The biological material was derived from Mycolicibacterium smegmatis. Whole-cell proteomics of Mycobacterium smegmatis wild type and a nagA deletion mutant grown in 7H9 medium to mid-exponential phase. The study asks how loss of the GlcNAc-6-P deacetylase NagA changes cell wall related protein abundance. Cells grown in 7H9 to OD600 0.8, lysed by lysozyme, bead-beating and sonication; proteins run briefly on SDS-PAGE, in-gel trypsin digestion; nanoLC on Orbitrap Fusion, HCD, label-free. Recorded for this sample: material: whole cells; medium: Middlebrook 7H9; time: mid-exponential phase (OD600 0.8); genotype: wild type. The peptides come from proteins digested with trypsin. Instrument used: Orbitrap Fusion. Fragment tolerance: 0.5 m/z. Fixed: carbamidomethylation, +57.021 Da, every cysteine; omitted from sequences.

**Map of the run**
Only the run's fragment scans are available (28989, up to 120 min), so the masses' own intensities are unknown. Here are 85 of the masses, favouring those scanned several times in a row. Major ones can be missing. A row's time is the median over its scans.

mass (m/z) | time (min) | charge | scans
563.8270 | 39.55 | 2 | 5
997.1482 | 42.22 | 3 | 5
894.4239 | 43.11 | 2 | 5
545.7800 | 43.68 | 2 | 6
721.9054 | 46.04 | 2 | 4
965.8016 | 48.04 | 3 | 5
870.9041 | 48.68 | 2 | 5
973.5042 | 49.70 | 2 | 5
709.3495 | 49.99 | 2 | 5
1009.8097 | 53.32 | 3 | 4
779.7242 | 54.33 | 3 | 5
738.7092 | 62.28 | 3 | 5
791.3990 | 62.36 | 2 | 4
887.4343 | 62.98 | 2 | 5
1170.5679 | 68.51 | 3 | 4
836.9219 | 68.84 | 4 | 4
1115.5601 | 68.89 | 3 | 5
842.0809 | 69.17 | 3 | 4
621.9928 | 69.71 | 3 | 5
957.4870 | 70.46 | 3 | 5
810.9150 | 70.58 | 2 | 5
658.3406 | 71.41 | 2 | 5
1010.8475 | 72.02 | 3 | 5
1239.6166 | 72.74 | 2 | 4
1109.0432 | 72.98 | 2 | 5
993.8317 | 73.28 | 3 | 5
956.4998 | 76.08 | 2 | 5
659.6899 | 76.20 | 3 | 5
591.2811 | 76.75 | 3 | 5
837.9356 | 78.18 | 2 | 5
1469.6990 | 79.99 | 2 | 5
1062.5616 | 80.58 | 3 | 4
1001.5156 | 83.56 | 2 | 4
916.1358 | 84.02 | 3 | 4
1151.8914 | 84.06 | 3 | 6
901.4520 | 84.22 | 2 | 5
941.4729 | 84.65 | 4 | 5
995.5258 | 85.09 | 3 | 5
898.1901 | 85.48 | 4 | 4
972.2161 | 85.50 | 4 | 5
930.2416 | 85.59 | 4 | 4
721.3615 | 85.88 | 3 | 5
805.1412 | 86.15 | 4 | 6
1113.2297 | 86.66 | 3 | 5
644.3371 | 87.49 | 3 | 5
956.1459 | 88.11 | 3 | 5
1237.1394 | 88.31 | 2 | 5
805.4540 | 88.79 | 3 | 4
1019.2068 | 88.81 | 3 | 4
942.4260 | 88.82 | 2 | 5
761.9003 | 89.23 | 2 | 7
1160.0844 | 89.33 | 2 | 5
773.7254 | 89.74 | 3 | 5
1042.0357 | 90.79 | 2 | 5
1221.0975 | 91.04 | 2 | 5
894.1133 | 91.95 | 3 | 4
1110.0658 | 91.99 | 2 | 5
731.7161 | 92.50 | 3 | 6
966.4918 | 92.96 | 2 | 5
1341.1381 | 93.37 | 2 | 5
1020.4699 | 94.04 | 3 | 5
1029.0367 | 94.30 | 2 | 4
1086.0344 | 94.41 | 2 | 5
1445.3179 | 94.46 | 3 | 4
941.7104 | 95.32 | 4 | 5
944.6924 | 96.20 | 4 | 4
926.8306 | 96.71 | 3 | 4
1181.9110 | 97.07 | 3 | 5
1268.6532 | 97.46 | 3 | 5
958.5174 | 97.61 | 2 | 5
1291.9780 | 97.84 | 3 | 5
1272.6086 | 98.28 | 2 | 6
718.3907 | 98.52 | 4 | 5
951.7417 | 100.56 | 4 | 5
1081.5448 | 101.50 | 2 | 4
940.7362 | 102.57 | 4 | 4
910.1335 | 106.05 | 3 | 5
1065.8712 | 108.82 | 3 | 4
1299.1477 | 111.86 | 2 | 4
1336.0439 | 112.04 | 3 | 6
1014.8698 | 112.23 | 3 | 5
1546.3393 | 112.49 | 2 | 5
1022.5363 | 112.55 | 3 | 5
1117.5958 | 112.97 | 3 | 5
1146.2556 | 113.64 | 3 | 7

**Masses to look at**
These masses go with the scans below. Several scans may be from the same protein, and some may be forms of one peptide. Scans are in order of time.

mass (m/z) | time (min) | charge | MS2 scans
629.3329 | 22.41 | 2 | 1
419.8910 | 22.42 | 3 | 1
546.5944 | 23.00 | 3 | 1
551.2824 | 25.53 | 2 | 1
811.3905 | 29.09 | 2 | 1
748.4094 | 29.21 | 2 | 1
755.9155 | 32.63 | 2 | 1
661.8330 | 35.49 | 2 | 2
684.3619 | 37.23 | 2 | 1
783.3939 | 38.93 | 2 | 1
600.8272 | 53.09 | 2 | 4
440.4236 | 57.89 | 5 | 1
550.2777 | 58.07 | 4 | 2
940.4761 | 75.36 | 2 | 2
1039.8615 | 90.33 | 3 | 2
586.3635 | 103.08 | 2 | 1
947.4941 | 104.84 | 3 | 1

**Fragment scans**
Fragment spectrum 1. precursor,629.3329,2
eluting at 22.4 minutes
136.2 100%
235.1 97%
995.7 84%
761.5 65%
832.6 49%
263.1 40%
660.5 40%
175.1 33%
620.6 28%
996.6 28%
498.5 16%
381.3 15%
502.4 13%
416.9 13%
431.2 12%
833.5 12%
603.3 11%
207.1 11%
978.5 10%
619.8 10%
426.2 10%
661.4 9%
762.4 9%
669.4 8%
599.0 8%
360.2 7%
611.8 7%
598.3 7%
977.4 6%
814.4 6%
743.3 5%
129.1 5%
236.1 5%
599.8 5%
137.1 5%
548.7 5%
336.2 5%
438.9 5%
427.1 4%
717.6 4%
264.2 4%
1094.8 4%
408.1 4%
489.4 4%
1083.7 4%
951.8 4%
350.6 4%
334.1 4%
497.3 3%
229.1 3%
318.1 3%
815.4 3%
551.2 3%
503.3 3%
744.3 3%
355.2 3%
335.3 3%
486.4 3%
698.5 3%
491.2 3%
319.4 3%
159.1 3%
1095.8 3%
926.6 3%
Likeliest peptide: YVYATGTAAGKR [very high, 99%]
Ions assigned:
y1	175.1
y3	360.2
y4	431.2
y5	502.4
y6	603.3
y7	660.5
y8	761.5
y8(2+)	381.3
y9	832.6
y9(2+)	416.9
y10	995.7
y10(2+)	498.5
y11	1094.8
b2	263.1
b3	426.2
b4	497.3
b5	598.3
b11	1083.7
y10-NH3	978.5
a2	235.1
p-H2O(2+)	620.6
y5 M+1	503.3
y7 M+1	661.4
y8 M+1	762.4
y9 M+1	833.5
y10 M+1	996.6
y11 M+1	1095.8

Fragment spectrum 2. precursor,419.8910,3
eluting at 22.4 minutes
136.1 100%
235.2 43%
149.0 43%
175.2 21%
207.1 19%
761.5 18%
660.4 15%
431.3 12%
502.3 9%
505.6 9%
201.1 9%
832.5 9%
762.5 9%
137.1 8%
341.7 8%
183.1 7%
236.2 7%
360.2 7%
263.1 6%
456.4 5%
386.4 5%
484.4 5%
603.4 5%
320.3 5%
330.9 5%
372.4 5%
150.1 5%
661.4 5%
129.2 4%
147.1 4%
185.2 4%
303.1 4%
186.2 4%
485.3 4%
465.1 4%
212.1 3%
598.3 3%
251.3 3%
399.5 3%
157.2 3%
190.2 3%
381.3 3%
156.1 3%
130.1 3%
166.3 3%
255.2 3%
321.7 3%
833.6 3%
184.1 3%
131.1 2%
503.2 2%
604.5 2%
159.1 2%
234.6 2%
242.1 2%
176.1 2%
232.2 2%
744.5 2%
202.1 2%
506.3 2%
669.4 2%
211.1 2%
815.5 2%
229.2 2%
Same neutral mass as scan 1, at another charge and at about the same time. The peaks in common include scan 1's y3, y4, y5, y6, y7, y8, y8(2+) and y9.
Likeliest peptide: YVYATGTAAGKR [very high, 99%]
Ions assigned:
y1	175.2
y3	360.2
y4	431.3
y5	502.3
y6	603.4
y7	660.4
y7(2+)	330.9
y8	761.5
y8(2+)	381.3
y9	832.5
b2	263.1
b5	598.3
y1-H2O	157.2
a2	235.2
imm. Y	136.1
y5 M+1	503.2
y6 M+1	604.5
y7 M+1	661.4
y8 M+1	762.5
y9 M+1	833.6

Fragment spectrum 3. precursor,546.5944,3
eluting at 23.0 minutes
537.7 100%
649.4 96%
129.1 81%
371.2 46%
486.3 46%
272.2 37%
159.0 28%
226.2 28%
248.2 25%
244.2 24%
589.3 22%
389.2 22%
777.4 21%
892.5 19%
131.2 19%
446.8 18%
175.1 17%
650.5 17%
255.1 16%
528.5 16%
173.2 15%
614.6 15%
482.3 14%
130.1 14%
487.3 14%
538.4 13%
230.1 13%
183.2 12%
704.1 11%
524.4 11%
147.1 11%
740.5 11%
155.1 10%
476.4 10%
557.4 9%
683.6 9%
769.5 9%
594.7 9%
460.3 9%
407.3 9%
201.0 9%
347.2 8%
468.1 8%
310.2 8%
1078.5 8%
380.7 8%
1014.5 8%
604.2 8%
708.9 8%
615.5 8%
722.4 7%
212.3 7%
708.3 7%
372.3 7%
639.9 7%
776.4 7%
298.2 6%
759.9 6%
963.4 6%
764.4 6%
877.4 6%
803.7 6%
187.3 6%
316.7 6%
Likeliest peptide: TGDGTKDSDM[+15.9949]GPLVTK [very high, 99%]
Ions assigned:
y1	147.1
y2	248.2
y3	347.2
y4	460.3
y5	557.4
y6	614.6
y9	963.4
y9(2+)	482.3
y10	1078.5
y11(2+)	604.2
y14(2+)	740.5
b2	159.0
b9	877.4
y1-H2O	129.1
y2-H2O	230.1
y15-H2O(2+)	759.9
a2	131.2
y6 M+1	615.5

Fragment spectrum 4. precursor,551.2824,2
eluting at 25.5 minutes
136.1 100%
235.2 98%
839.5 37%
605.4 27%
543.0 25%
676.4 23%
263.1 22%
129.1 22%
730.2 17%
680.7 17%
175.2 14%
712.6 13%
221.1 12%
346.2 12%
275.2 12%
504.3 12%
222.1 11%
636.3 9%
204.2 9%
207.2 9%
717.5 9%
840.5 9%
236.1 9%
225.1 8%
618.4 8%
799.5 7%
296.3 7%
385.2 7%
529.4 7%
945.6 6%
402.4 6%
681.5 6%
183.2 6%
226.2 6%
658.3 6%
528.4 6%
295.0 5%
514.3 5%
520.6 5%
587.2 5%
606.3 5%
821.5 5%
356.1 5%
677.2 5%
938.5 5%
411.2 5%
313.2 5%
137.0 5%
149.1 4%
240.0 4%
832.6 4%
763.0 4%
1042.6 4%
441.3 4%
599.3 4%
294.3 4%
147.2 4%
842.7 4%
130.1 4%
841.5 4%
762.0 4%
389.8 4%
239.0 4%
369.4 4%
Against scan 2, the neutral mass is about 156.10 Da lighter. Shared peaks include scan 2's b2. Shifted by that mass: scan 2's y3 to 204.2 (y2 here), y4 to 275.2 (y3 here), y5 to 346.2 (y4 here), y7 to 504.3 (y6 here), y8 to 605.4 (y7 here).
Likeliest peptide: YVYATGTAAGK [very high, 99%]
Ions assigned:
y1	147.2
y2	204.2
y3	275.2
y4	346.2
y6	504.3
y7	605.4
y8	676.4
y9	839.5
y10	938.5
b2	263.1
y1-H2O	129.1
y9-H2O	821.5
a2	235.2
a8	799.5
y7 M+1	606.3
y9 M+1	840.5

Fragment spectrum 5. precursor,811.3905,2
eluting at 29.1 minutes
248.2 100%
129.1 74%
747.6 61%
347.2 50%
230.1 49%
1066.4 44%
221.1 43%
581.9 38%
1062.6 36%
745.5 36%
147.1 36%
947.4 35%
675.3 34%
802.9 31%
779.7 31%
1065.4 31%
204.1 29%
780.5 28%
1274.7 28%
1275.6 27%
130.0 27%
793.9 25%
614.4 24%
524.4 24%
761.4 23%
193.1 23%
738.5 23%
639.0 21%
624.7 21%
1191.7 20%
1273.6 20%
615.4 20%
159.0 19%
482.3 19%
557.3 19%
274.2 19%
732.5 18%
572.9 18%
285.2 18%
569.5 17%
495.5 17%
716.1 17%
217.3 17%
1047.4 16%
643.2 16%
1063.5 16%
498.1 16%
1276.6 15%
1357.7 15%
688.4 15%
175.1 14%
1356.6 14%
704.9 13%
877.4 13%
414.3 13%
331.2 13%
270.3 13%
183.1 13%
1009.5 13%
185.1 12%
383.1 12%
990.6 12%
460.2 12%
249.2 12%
Compared with scan 3, this peptide measures about 15.99 Da lighter. Recurring here: that scan's b2, b9, y1, y2, y3, y4, y5 and y6. Moved by the same mass, divided by the ion's charge: scan 3's y9 to 947.4, y10 to 1062.6, y14(2+) to 732.5.
Likeliest peptide: TGDGTKDSDMGPLVTK [very high, 99%]
Ions assigned:
y1	147.1
y2	248.2
y3	347.2
y4	460.2
y5	557.3
y6	614.4
y7	745.5
y9	947.4
y10	1062.6
y14(2+)	732.5
b2	159.0
b3	274.2
b4	331.2
b7	675.3
b9	877.4
b11	1065.4
b12(2+)	581.9
b13	1275.6
b15(2+)	738.5
y1-H2O	129.1
y2-H2O	230.1
b11-H2O	1047.4
b14-H2O	1356.6
y10 M+1	1063.5
b13 M+1	1276.6

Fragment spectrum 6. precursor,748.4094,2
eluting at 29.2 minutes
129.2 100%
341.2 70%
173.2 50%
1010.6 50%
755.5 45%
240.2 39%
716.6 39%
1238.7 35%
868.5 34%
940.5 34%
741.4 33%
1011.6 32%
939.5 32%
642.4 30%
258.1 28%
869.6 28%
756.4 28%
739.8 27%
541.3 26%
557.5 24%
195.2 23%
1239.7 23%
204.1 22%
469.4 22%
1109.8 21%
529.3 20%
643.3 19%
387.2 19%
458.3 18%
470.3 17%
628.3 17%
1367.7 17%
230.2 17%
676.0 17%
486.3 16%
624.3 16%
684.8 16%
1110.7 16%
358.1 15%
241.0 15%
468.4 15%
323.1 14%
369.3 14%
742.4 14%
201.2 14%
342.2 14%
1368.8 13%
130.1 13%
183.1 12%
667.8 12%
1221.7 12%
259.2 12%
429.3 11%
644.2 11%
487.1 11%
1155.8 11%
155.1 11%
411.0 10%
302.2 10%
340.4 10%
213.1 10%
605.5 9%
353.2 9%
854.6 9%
Likeliest peptide: KEEVAAIITAEHGK [very high, 99%]
Ions assigned:
y2	204.1
y3	341.2
y5	541.3
y6	642.4
y7	755.5
y8	868.5
y9	939.5
y10	1010.6
y11	1109.8
y12	1238.7
y13	1367.7
b2	258.1
b3	387.2
b4	486.3
b5	557.5
b6	628.3
b7	741.4
b8	854.6
b11	1155.8
y1-H2O	129.2
y3-H2O	323.1
y6-H2O	624.3
y12-NH3	1221.7
b2-H2O	240.2
b3-H2O	369.3
b4-H2O	468.4
a2	230.2
a4	458.3
a5	529.3
b7 M+1	742.4
y7 M+1	756.4
y10 M+1	1011.6
y11 M+1	1110.7
y12 M+1	1239.7
y13 M+1	1368.8

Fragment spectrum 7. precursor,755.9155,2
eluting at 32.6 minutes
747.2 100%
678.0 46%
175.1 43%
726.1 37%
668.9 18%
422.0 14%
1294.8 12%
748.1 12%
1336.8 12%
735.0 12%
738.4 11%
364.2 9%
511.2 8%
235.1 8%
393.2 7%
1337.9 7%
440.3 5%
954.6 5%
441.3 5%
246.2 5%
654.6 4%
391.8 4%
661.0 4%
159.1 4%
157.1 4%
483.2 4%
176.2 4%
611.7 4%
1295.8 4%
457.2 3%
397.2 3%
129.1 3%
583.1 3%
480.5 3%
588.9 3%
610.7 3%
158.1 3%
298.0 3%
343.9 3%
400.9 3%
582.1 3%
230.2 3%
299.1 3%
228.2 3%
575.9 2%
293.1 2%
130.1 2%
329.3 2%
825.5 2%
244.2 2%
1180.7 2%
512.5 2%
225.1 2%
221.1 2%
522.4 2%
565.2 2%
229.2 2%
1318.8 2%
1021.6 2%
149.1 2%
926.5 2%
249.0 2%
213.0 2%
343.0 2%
Likeliest peptide: WAAGAPDREILRR [high, 95%]
Ions assigned:
y1	175.1
y6(2+)	422.0
b3	329.3
b5	457.2
b9	954.6
b11	1180.7
b12	1336.8
b12(2+)	668.9
y1-H2O	157.1
b12-H2O	1318.8
a2	230.2
a9	926.5
p-H2O(2+)	747.2
b12 M+1	1337.9

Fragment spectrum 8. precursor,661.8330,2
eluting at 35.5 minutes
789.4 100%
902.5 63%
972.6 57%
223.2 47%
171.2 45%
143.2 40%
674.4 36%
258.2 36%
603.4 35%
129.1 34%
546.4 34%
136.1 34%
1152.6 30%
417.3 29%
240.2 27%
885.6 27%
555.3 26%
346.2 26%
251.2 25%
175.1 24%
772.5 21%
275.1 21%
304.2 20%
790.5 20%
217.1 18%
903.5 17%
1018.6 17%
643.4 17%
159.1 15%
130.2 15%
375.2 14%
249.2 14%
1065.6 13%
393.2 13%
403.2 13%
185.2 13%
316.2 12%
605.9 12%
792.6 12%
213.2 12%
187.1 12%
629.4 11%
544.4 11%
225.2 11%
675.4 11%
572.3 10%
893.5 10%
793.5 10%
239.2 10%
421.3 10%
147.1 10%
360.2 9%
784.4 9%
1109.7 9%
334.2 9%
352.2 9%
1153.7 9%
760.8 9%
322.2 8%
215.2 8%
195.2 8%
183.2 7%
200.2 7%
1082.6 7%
Likeliest peptide: VASYIDAGEAAGAK [very high, 99%]
Ions assigned:
y1	147.1
y3	275.1
y4	346.2
y5	417.3
y6	546.4
y7	603.4
y8	674.4
y9	789.4
y10	902.5
y11	1065.6
y12	1152.6
b2	171.2
b3	258.2
b4	421.3
y1-H2O	129.1
y2-H2O	200.2
b3-H2O	240.2
b4-H2O	403.2
a2	143.2
a4	393.2
imm. Y	136.1
y8 M+1	675.4
y9 M+1	790.5
y10 M+1	903.5
y12 M+1	1153.7

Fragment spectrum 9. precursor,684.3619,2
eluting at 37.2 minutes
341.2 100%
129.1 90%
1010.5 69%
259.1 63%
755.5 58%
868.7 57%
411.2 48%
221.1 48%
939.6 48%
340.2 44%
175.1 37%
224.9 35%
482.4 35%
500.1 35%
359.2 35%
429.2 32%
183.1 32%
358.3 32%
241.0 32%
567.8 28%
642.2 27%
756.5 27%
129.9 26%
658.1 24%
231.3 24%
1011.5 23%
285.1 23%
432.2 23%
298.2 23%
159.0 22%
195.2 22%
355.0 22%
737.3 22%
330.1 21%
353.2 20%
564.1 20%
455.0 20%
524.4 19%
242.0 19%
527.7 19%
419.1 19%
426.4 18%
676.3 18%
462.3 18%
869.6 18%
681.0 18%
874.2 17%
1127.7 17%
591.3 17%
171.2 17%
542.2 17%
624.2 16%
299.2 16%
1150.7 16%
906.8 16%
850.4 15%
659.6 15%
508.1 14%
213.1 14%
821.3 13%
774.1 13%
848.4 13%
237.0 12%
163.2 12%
Compared with scan 6, the neutral mass is about 128.10 Da lighter. Shared peaks include scan 6's y3, y6, y7, y8, y9 and y10. Moved by the same mass: scan 6's b3 to 259.1 (b2 here), b4 to 358.3 (b3 here), b5 to 429.2 (b4 here), b6 to 500.1 (b5 here).
Likeliest peptide: EEVAAIITAEHGK [very high, 99%]
Ions assigned:
y3	341.2
y6	642.2
y7	755.5
y8	868.7
y9	939.6
y10	1010.5
b2	259.1
b3	358.3
b4	429.2
b5	500.1
y1-H2O	129.1
y7-H2O	737.3
y8-H2O	850.4
b2-H2O	241.0
b3-H2O	340.2
b4-H2O	411.2
a2	231.3
a3	330.1
y7 M+1	756.5
y8 M+1	869.6
y10 M+1	1011.5

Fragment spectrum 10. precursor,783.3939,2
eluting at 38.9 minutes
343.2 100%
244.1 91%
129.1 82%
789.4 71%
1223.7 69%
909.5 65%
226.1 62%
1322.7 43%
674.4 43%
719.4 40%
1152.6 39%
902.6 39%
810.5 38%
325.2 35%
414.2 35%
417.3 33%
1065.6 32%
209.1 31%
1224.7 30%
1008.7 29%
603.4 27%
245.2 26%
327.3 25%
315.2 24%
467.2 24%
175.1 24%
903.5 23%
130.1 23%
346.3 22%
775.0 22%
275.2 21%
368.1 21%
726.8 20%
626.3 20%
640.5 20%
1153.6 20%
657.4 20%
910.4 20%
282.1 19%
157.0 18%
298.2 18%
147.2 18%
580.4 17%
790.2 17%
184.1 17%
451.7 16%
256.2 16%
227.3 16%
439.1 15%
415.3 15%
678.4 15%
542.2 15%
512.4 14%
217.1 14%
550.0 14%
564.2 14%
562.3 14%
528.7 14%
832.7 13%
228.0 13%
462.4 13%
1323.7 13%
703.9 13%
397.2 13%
Relative to scan 8, the neutral mass is about 243.12 Da heavier. Shared peaks include scan 8's y4, y5, y7, y8, y9, y10, y11 and y12. Shifted by that mass: scan 8's b2 to 414.2 (b4 here).
Likeliest peptide: DKVASYIDAGEAAGAK [very high, 99%]
Ions assigned:
y1	147.2
y3	275.2
y4	346.3
y5	417.3
y7	603.4
y8	674.4
y9	789.4
y10	902.6
y10(2+)	451.7
y11	1065.6
y12	1152.6
y13	1223.7
y14	1322.7
b2	244.1
b3	343.2
b4	414.2
y1-H2O	129.1
b2-H2O	226.1
b3-H2O	325.2
b4-NH3	397.2
a3	315.2
y9 M+1	790.2
y10 M+1	903.5
y12 M+1	1153.6
y13 M+1	1224.7
y14 M+1	1323.7

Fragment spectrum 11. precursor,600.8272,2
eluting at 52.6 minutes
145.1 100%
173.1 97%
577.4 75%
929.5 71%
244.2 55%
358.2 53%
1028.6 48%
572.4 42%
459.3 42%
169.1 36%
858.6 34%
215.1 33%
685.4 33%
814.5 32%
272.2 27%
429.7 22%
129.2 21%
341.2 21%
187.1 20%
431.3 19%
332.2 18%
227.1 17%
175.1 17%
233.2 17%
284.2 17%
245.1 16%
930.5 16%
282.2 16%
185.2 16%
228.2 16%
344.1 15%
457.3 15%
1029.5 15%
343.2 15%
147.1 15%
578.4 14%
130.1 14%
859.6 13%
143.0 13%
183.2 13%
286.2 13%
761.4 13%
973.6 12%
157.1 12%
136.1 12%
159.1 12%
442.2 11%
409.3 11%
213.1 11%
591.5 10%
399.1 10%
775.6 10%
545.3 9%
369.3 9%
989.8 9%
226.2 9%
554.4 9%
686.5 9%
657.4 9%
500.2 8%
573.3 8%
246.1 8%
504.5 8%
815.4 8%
Likeliest peptide: TAVDELLTNPK [very high, 99%]
Ions assigned:
y1	147.1
y3	358.2
y4	459.3
y5	572.4
y6	685.4
y6(2+)	343.2
y7	814.5
y8	929.5
y9	1028.6
b2	173.1
b3	272.2
y1-H2O	129.2
y2-H2O	226.2
y2-NH3	227.1
y3-NH3	341.2
y4-NH3	442.2
y5-H2O	554.4
b4-H2O	369.3
a2	145.1
y2 or a3	244.2
y5 M+1	573.3
y6 M+1	686.5
y7 M+1	815.4
y8 M+1	930.5
y9 M+1	1029.5

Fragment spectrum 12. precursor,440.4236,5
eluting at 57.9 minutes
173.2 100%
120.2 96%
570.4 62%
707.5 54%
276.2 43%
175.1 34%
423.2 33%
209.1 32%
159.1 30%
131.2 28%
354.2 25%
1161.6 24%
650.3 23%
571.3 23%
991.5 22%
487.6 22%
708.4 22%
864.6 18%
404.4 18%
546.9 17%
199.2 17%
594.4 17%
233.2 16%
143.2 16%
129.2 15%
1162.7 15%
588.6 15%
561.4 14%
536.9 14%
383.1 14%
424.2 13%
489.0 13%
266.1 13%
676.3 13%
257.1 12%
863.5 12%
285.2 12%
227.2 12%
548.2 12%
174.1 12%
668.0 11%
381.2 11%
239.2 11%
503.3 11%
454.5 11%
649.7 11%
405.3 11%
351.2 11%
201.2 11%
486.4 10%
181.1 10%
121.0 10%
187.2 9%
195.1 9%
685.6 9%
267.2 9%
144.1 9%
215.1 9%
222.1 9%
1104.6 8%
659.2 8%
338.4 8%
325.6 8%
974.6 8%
Likeliest peptide: ASLFGDTHAHGIQGVHFFTR [very high, 99%]
Ions assigned:
y1	175.1
y2	276.2
y3	423.2
y4	570.4
y5	707.5
y5(2+)	354.2
y7	863.5
y8	991.5
y9	1104.6
y10	1161.6
y11(2+)	650.3
y12(2+)	685.6
y13(3+)	503.3
b2	159.1
a2	131.2
imm. F	120.2
y3 M+1	424.2
y4 M+1	571.3
y5 M+1	708.4
y10 M+1	1162.7

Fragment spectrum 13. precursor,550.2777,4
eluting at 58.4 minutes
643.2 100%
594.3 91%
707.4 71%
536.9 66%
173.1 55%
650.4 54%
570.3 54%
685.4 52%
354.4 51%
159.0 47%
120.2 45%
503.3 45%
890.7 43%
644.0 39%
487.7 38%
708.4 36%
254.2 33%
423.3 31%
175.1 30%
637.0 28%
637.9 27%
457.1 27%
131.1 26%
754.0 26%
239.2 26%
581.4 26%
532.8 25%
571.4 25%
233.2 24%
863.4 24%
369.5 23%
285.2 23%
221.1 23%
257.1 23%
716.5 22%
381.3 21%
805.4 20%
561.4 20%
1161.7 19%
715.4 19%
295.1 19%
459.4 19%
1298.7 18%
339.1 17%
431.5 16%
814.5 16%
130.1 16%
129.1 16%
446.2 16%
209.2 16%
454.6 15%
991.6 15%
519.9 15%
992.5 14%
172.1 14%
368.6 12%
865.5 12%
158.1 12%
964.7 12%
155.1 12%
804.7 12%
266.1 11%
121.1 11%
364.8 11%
The same neutral mass as scan 12, in a different charge state. The peaks in common include scan 12's y4, y5, y5(2+), y7, y8, y10, y12(2+) and y13(3+).
Likeliest peptide: ASLFGDTHAHGIQGVHFFTR [very high, 99%]
Ions assigned:
y1	175.1
y3	423.3
y4	570.3
y5	707.4
y5(2+)	354.4
y7	863.4
y8	991.6
y10	1161.7
y10(2+)	581.4
y11	1298.7
y12(2+)	685.4
y13(2+)	754.0
y13(3+)	503.3
y14(2+)	804.7
y14(3+)	536.9
y16(2+)	890.7
y16(3+)	594.3
y17(3+)	643.2
b2	159.0
b13(3+)	446.2
y1-NH3	158.1
b3-H2O	254.2
a2	131.1
imm. F	120.2
y4 M+1	571.4
y5 M+1	708.4

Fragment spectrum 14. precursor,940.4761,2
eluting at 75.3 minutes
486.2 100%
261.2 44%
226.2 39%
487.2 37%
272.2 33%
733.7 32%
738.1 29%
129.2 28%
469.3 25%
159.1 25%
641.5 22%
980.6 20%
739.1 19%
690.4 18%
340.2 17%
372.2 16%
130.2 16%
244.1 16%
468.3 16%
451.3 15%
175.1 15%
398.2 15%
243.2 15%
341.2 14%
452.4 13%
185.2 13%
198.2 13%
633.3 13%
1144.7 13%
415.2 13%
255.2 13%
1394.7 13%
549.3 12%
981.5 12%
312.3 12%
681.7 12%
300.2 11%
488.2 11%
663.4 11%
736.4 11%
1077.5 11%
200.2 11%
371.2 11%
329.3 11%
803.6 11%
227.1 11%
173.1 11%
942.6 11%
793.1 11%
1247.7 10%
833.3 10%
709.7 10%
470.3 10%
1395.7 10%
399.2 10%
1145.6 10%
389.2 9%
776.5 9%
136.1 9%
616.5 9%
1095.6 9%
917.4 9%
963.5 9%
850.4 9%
Likeliest peptide: WLDPSHGGINLGFPQNK [very high, 99%]
Ions assigned:
y2	261.2
y3	389.2
y4	486.2
y5	633.3
y6	690.4
y7	803.6
y8	917.4
y11	1144.7
y12(2+)	641.5
y14(2+)	733.7
b2	300.2
b3	415.2
b6	736.4
b7	793.1
b8	850.4
b9	963.5
b10	1077.5
b12	1247.7
b13	1394.7
y1-H2O	129.2
y2-H2O	243.2
y2-NH3	244.1
y3-H2O	371.2
y3-NH3	372.2
y4-H2O	468.3
y4-NH3	469.3
a2	272.2
y4-NH3 M+1	470.3
y4 M+1	487.2
y11 M+1	1145.6
b13 M+1	1395.7

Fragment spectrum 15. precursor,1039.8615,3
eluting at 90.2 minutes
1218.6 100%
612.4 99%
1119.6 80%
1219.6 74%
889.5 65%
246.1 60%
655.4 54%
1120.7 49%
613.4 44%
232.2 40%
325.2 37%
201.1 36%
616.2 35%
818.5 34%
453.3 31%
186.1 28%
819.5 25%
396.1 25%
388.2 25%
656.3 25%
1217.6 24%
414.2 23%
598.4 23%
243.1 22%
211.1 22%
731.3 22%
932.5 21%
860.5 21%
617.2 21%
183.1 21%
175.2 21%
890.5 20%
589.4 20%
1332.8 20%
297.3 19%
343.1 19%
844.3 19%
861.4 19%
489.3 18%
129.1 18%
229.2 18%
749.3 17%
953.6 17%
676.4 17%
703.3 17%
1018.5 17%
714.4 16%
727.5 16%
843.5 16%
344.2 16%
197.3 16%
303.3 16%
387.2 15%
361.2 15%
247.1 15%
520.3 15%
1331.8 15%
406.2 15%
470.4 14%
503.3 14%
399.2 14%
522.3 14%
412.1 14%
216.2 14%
Likeliest peptide: VFAGSSTATAPVTNPATGAVTGEVALASVEDAR [low, 60%]; alternatively other [low, 40%]
Ions assigned:
y1	175.2
y2	246.1
y3	361.2
y5	589.4
y6	676.4
y8	860.5
y3-H2O	343.1
b8-H2O	703.3
b2-H2O or y2-NH3	229.2

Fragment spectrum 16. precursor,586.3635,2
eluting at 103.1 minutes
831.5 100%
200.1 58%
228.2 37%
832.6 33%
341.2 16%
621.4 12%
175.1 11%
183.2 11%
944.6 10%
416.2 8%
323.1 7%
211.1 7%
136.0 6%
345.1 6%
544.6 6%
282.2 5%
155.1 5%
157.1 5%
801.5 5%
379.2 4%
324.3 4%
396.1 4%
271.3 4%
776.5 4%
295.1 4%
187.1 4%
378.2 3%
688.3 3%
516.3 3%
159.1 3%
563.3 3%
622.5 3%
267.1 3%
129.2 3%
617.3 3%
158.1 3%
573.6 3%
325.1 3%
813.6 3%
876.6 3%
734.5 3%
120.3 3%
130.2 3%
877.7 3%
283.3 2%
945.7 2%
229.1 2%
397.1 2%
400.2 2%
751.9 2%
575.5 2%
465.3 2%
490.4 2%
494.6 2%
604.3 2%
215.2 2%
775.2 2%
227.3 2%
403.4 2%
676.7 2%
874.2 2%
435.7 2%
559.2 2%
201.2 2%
Likeliest peptide: NLIPISVFLR [very high, 99%]
Ions assigned:
y1	175.1
y5	621.4
y6	734.5
y7	831.5
y8	944.6
b2	228.2
b3	341.2
y1-H2O	157.1
y2-NH3	271.3
y7-H2O	813.6
b2-NH3	211.1
b3-H2O	323.1
a2	200.1
y5 M+1	622.5
y7 M+1	832.6
y8 M+1	945.7

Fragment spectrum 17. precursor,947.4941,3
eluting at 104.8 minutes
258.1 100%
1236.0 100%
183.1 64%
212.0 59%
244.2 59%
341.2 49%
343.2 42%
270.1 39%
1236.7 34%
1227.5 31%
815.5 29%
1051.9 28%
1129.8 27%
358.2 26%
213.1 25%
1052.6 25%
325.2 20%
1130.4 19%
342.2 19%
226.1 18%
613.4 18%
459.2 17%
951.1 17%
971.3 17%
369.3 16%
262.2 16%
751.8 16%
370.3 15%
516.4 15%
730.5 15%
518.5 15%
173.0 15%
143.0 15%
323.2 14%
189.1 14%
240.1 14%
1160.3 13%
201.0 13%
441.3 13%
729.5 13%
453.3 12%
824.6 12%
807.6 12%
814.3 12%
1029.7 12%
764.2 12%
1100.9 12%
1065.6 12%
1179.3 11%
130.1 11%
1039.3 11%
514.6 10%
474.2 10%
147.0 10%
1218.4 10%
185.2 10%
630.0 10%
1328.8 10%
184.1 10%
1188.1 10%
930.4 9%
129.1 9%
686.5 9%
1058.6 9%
Relative to scan 11, this peptide measures about 1639.82 Da heavier. The peaks in common include that scan's y1, y3, y4 and y7.
Likeliest peptide: EAGLPDGVFNVLQGDKTAVDELLTNPK [very high, 99%]
Ions assigned:
y1	147.0
y2	244.2
y3	358.2
y4	459.2
y7	814.3
y12	1328.8
y19(2+)	1051.9
y20(2+)	1100.9
y21(2+)	1129.8
y23(2+)	1236.0
b2	201.0
b3	258.1
y1-H2O	129.1
y2-H2O	226.1
y3-NH3	341.2
y4-H2O	441.3
b2-H2O	183.1
b3-H2O	240.1
a2	173.0
y6(2+) or a4	343.2

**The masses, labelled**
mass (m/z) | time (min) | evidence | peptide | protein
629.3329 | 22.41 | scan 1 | YVYATGTAAGKR | methylmalonate-semialdehyde dehydrogenase (CoA acylating) (I7FBH2)
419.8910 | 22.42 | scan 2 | YVYATGTAAGKR | methylmalonate-semialdehyde dehydrogenase (CoA acylating) (I7FBH2)
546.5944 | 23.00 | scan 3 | TGDGTKDSDM[+15.9949]GPLVTK | methylmalonate-semialdehyde dehydrogenase (CoA acylating) (I7FBH2)
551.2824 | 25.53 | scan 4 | YVYATGTAAGK | methylmalonate-semialdehyde dehydrogenase (CoA acylating) (I7FBH2)
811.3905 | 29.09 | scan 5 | TGDGTKDSDMGPLVTK | methylmalonate-semialdehyde dehydrogenase (CoA acylating) (I7FBH2)
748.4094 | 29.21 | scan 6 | KEEVAAIITAEHGK | methylmalonate-semialdehyde dehydrogenase (CoA acylating) (I7FBH2)
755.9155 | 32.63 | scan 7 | WAAGAPDREILRR | azoR
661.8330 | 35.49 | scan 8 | VASYIDAGEAAGAK | methylmalonate-semialdehyde dehydrogenase (CoA acylating) (I7FBH2)
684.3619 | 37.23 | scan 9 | EEVAAIITAEHGK | methylmalonate-semialdehyde dehydrogenase (CoA acylating) (I7FBH2)
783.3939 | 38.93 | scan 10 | DKVASYIDAGEAAGAK | methylmalonate-semialdehyde dehydrogenase (CoA acylating) (I7FBH2)
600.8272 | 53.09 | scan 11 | TAVDELLTNPK | methylmalonate-semialdehyde dehydrogenase (CoA acylating) (I7FBH2)
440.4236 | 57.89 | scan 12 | ASLFGDTHAHGIQGVHFFTR | methylmalonate-semialdehyde dehydrogenase (CoA acylating) (I7FBH2)
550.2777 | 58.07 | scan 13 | ASLFGDTHAHGIQGVHFFTR | methylmalonate-semialdehyde dehydrogenase (CoA acylating) (I7FBH2)
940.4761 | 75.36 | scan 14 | WLDPSHGGINLGFPQNK | methylmalonate-semialdehyde dehydrogenase (CoA acylating) (I7FBH2)
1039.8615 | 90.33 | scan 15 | VFAGSSTATAPVTNPATGAVTGEVALASVEDAR (uncertain) | methylmalonate-semialdehyde dehydrogenase (CoA acylating) (I7FBH2), if the peptide is right
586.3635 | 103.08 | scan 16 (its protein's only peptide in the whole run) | NLIPISVFLR | Rv3651-like N-terminal domain-containing protein (I7GA71) (rests on one peptide)
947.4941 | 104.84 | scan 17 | EAGLPDGVFNVLQGDKTAVDELLTNPK | methylmalonate-semialdehyde dehydrogenase (CoA acylating) (I7FBH2)

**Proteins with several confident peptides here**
- Scans 1, 2, 3, 4, 5, 6, 8, 9, 10, 11, 12, 13, 14 and 17: 11 peptides of methylmalonate-semialdehyde dehydrogenase (CoA acylating) (MSMEI_2387, I7FBH2). These scans cover residues 81-94, 192-218, 233-244, 311-326, 330-345, 454-473 and 481-497 of its 497 residues. Scan 15 may belong here too.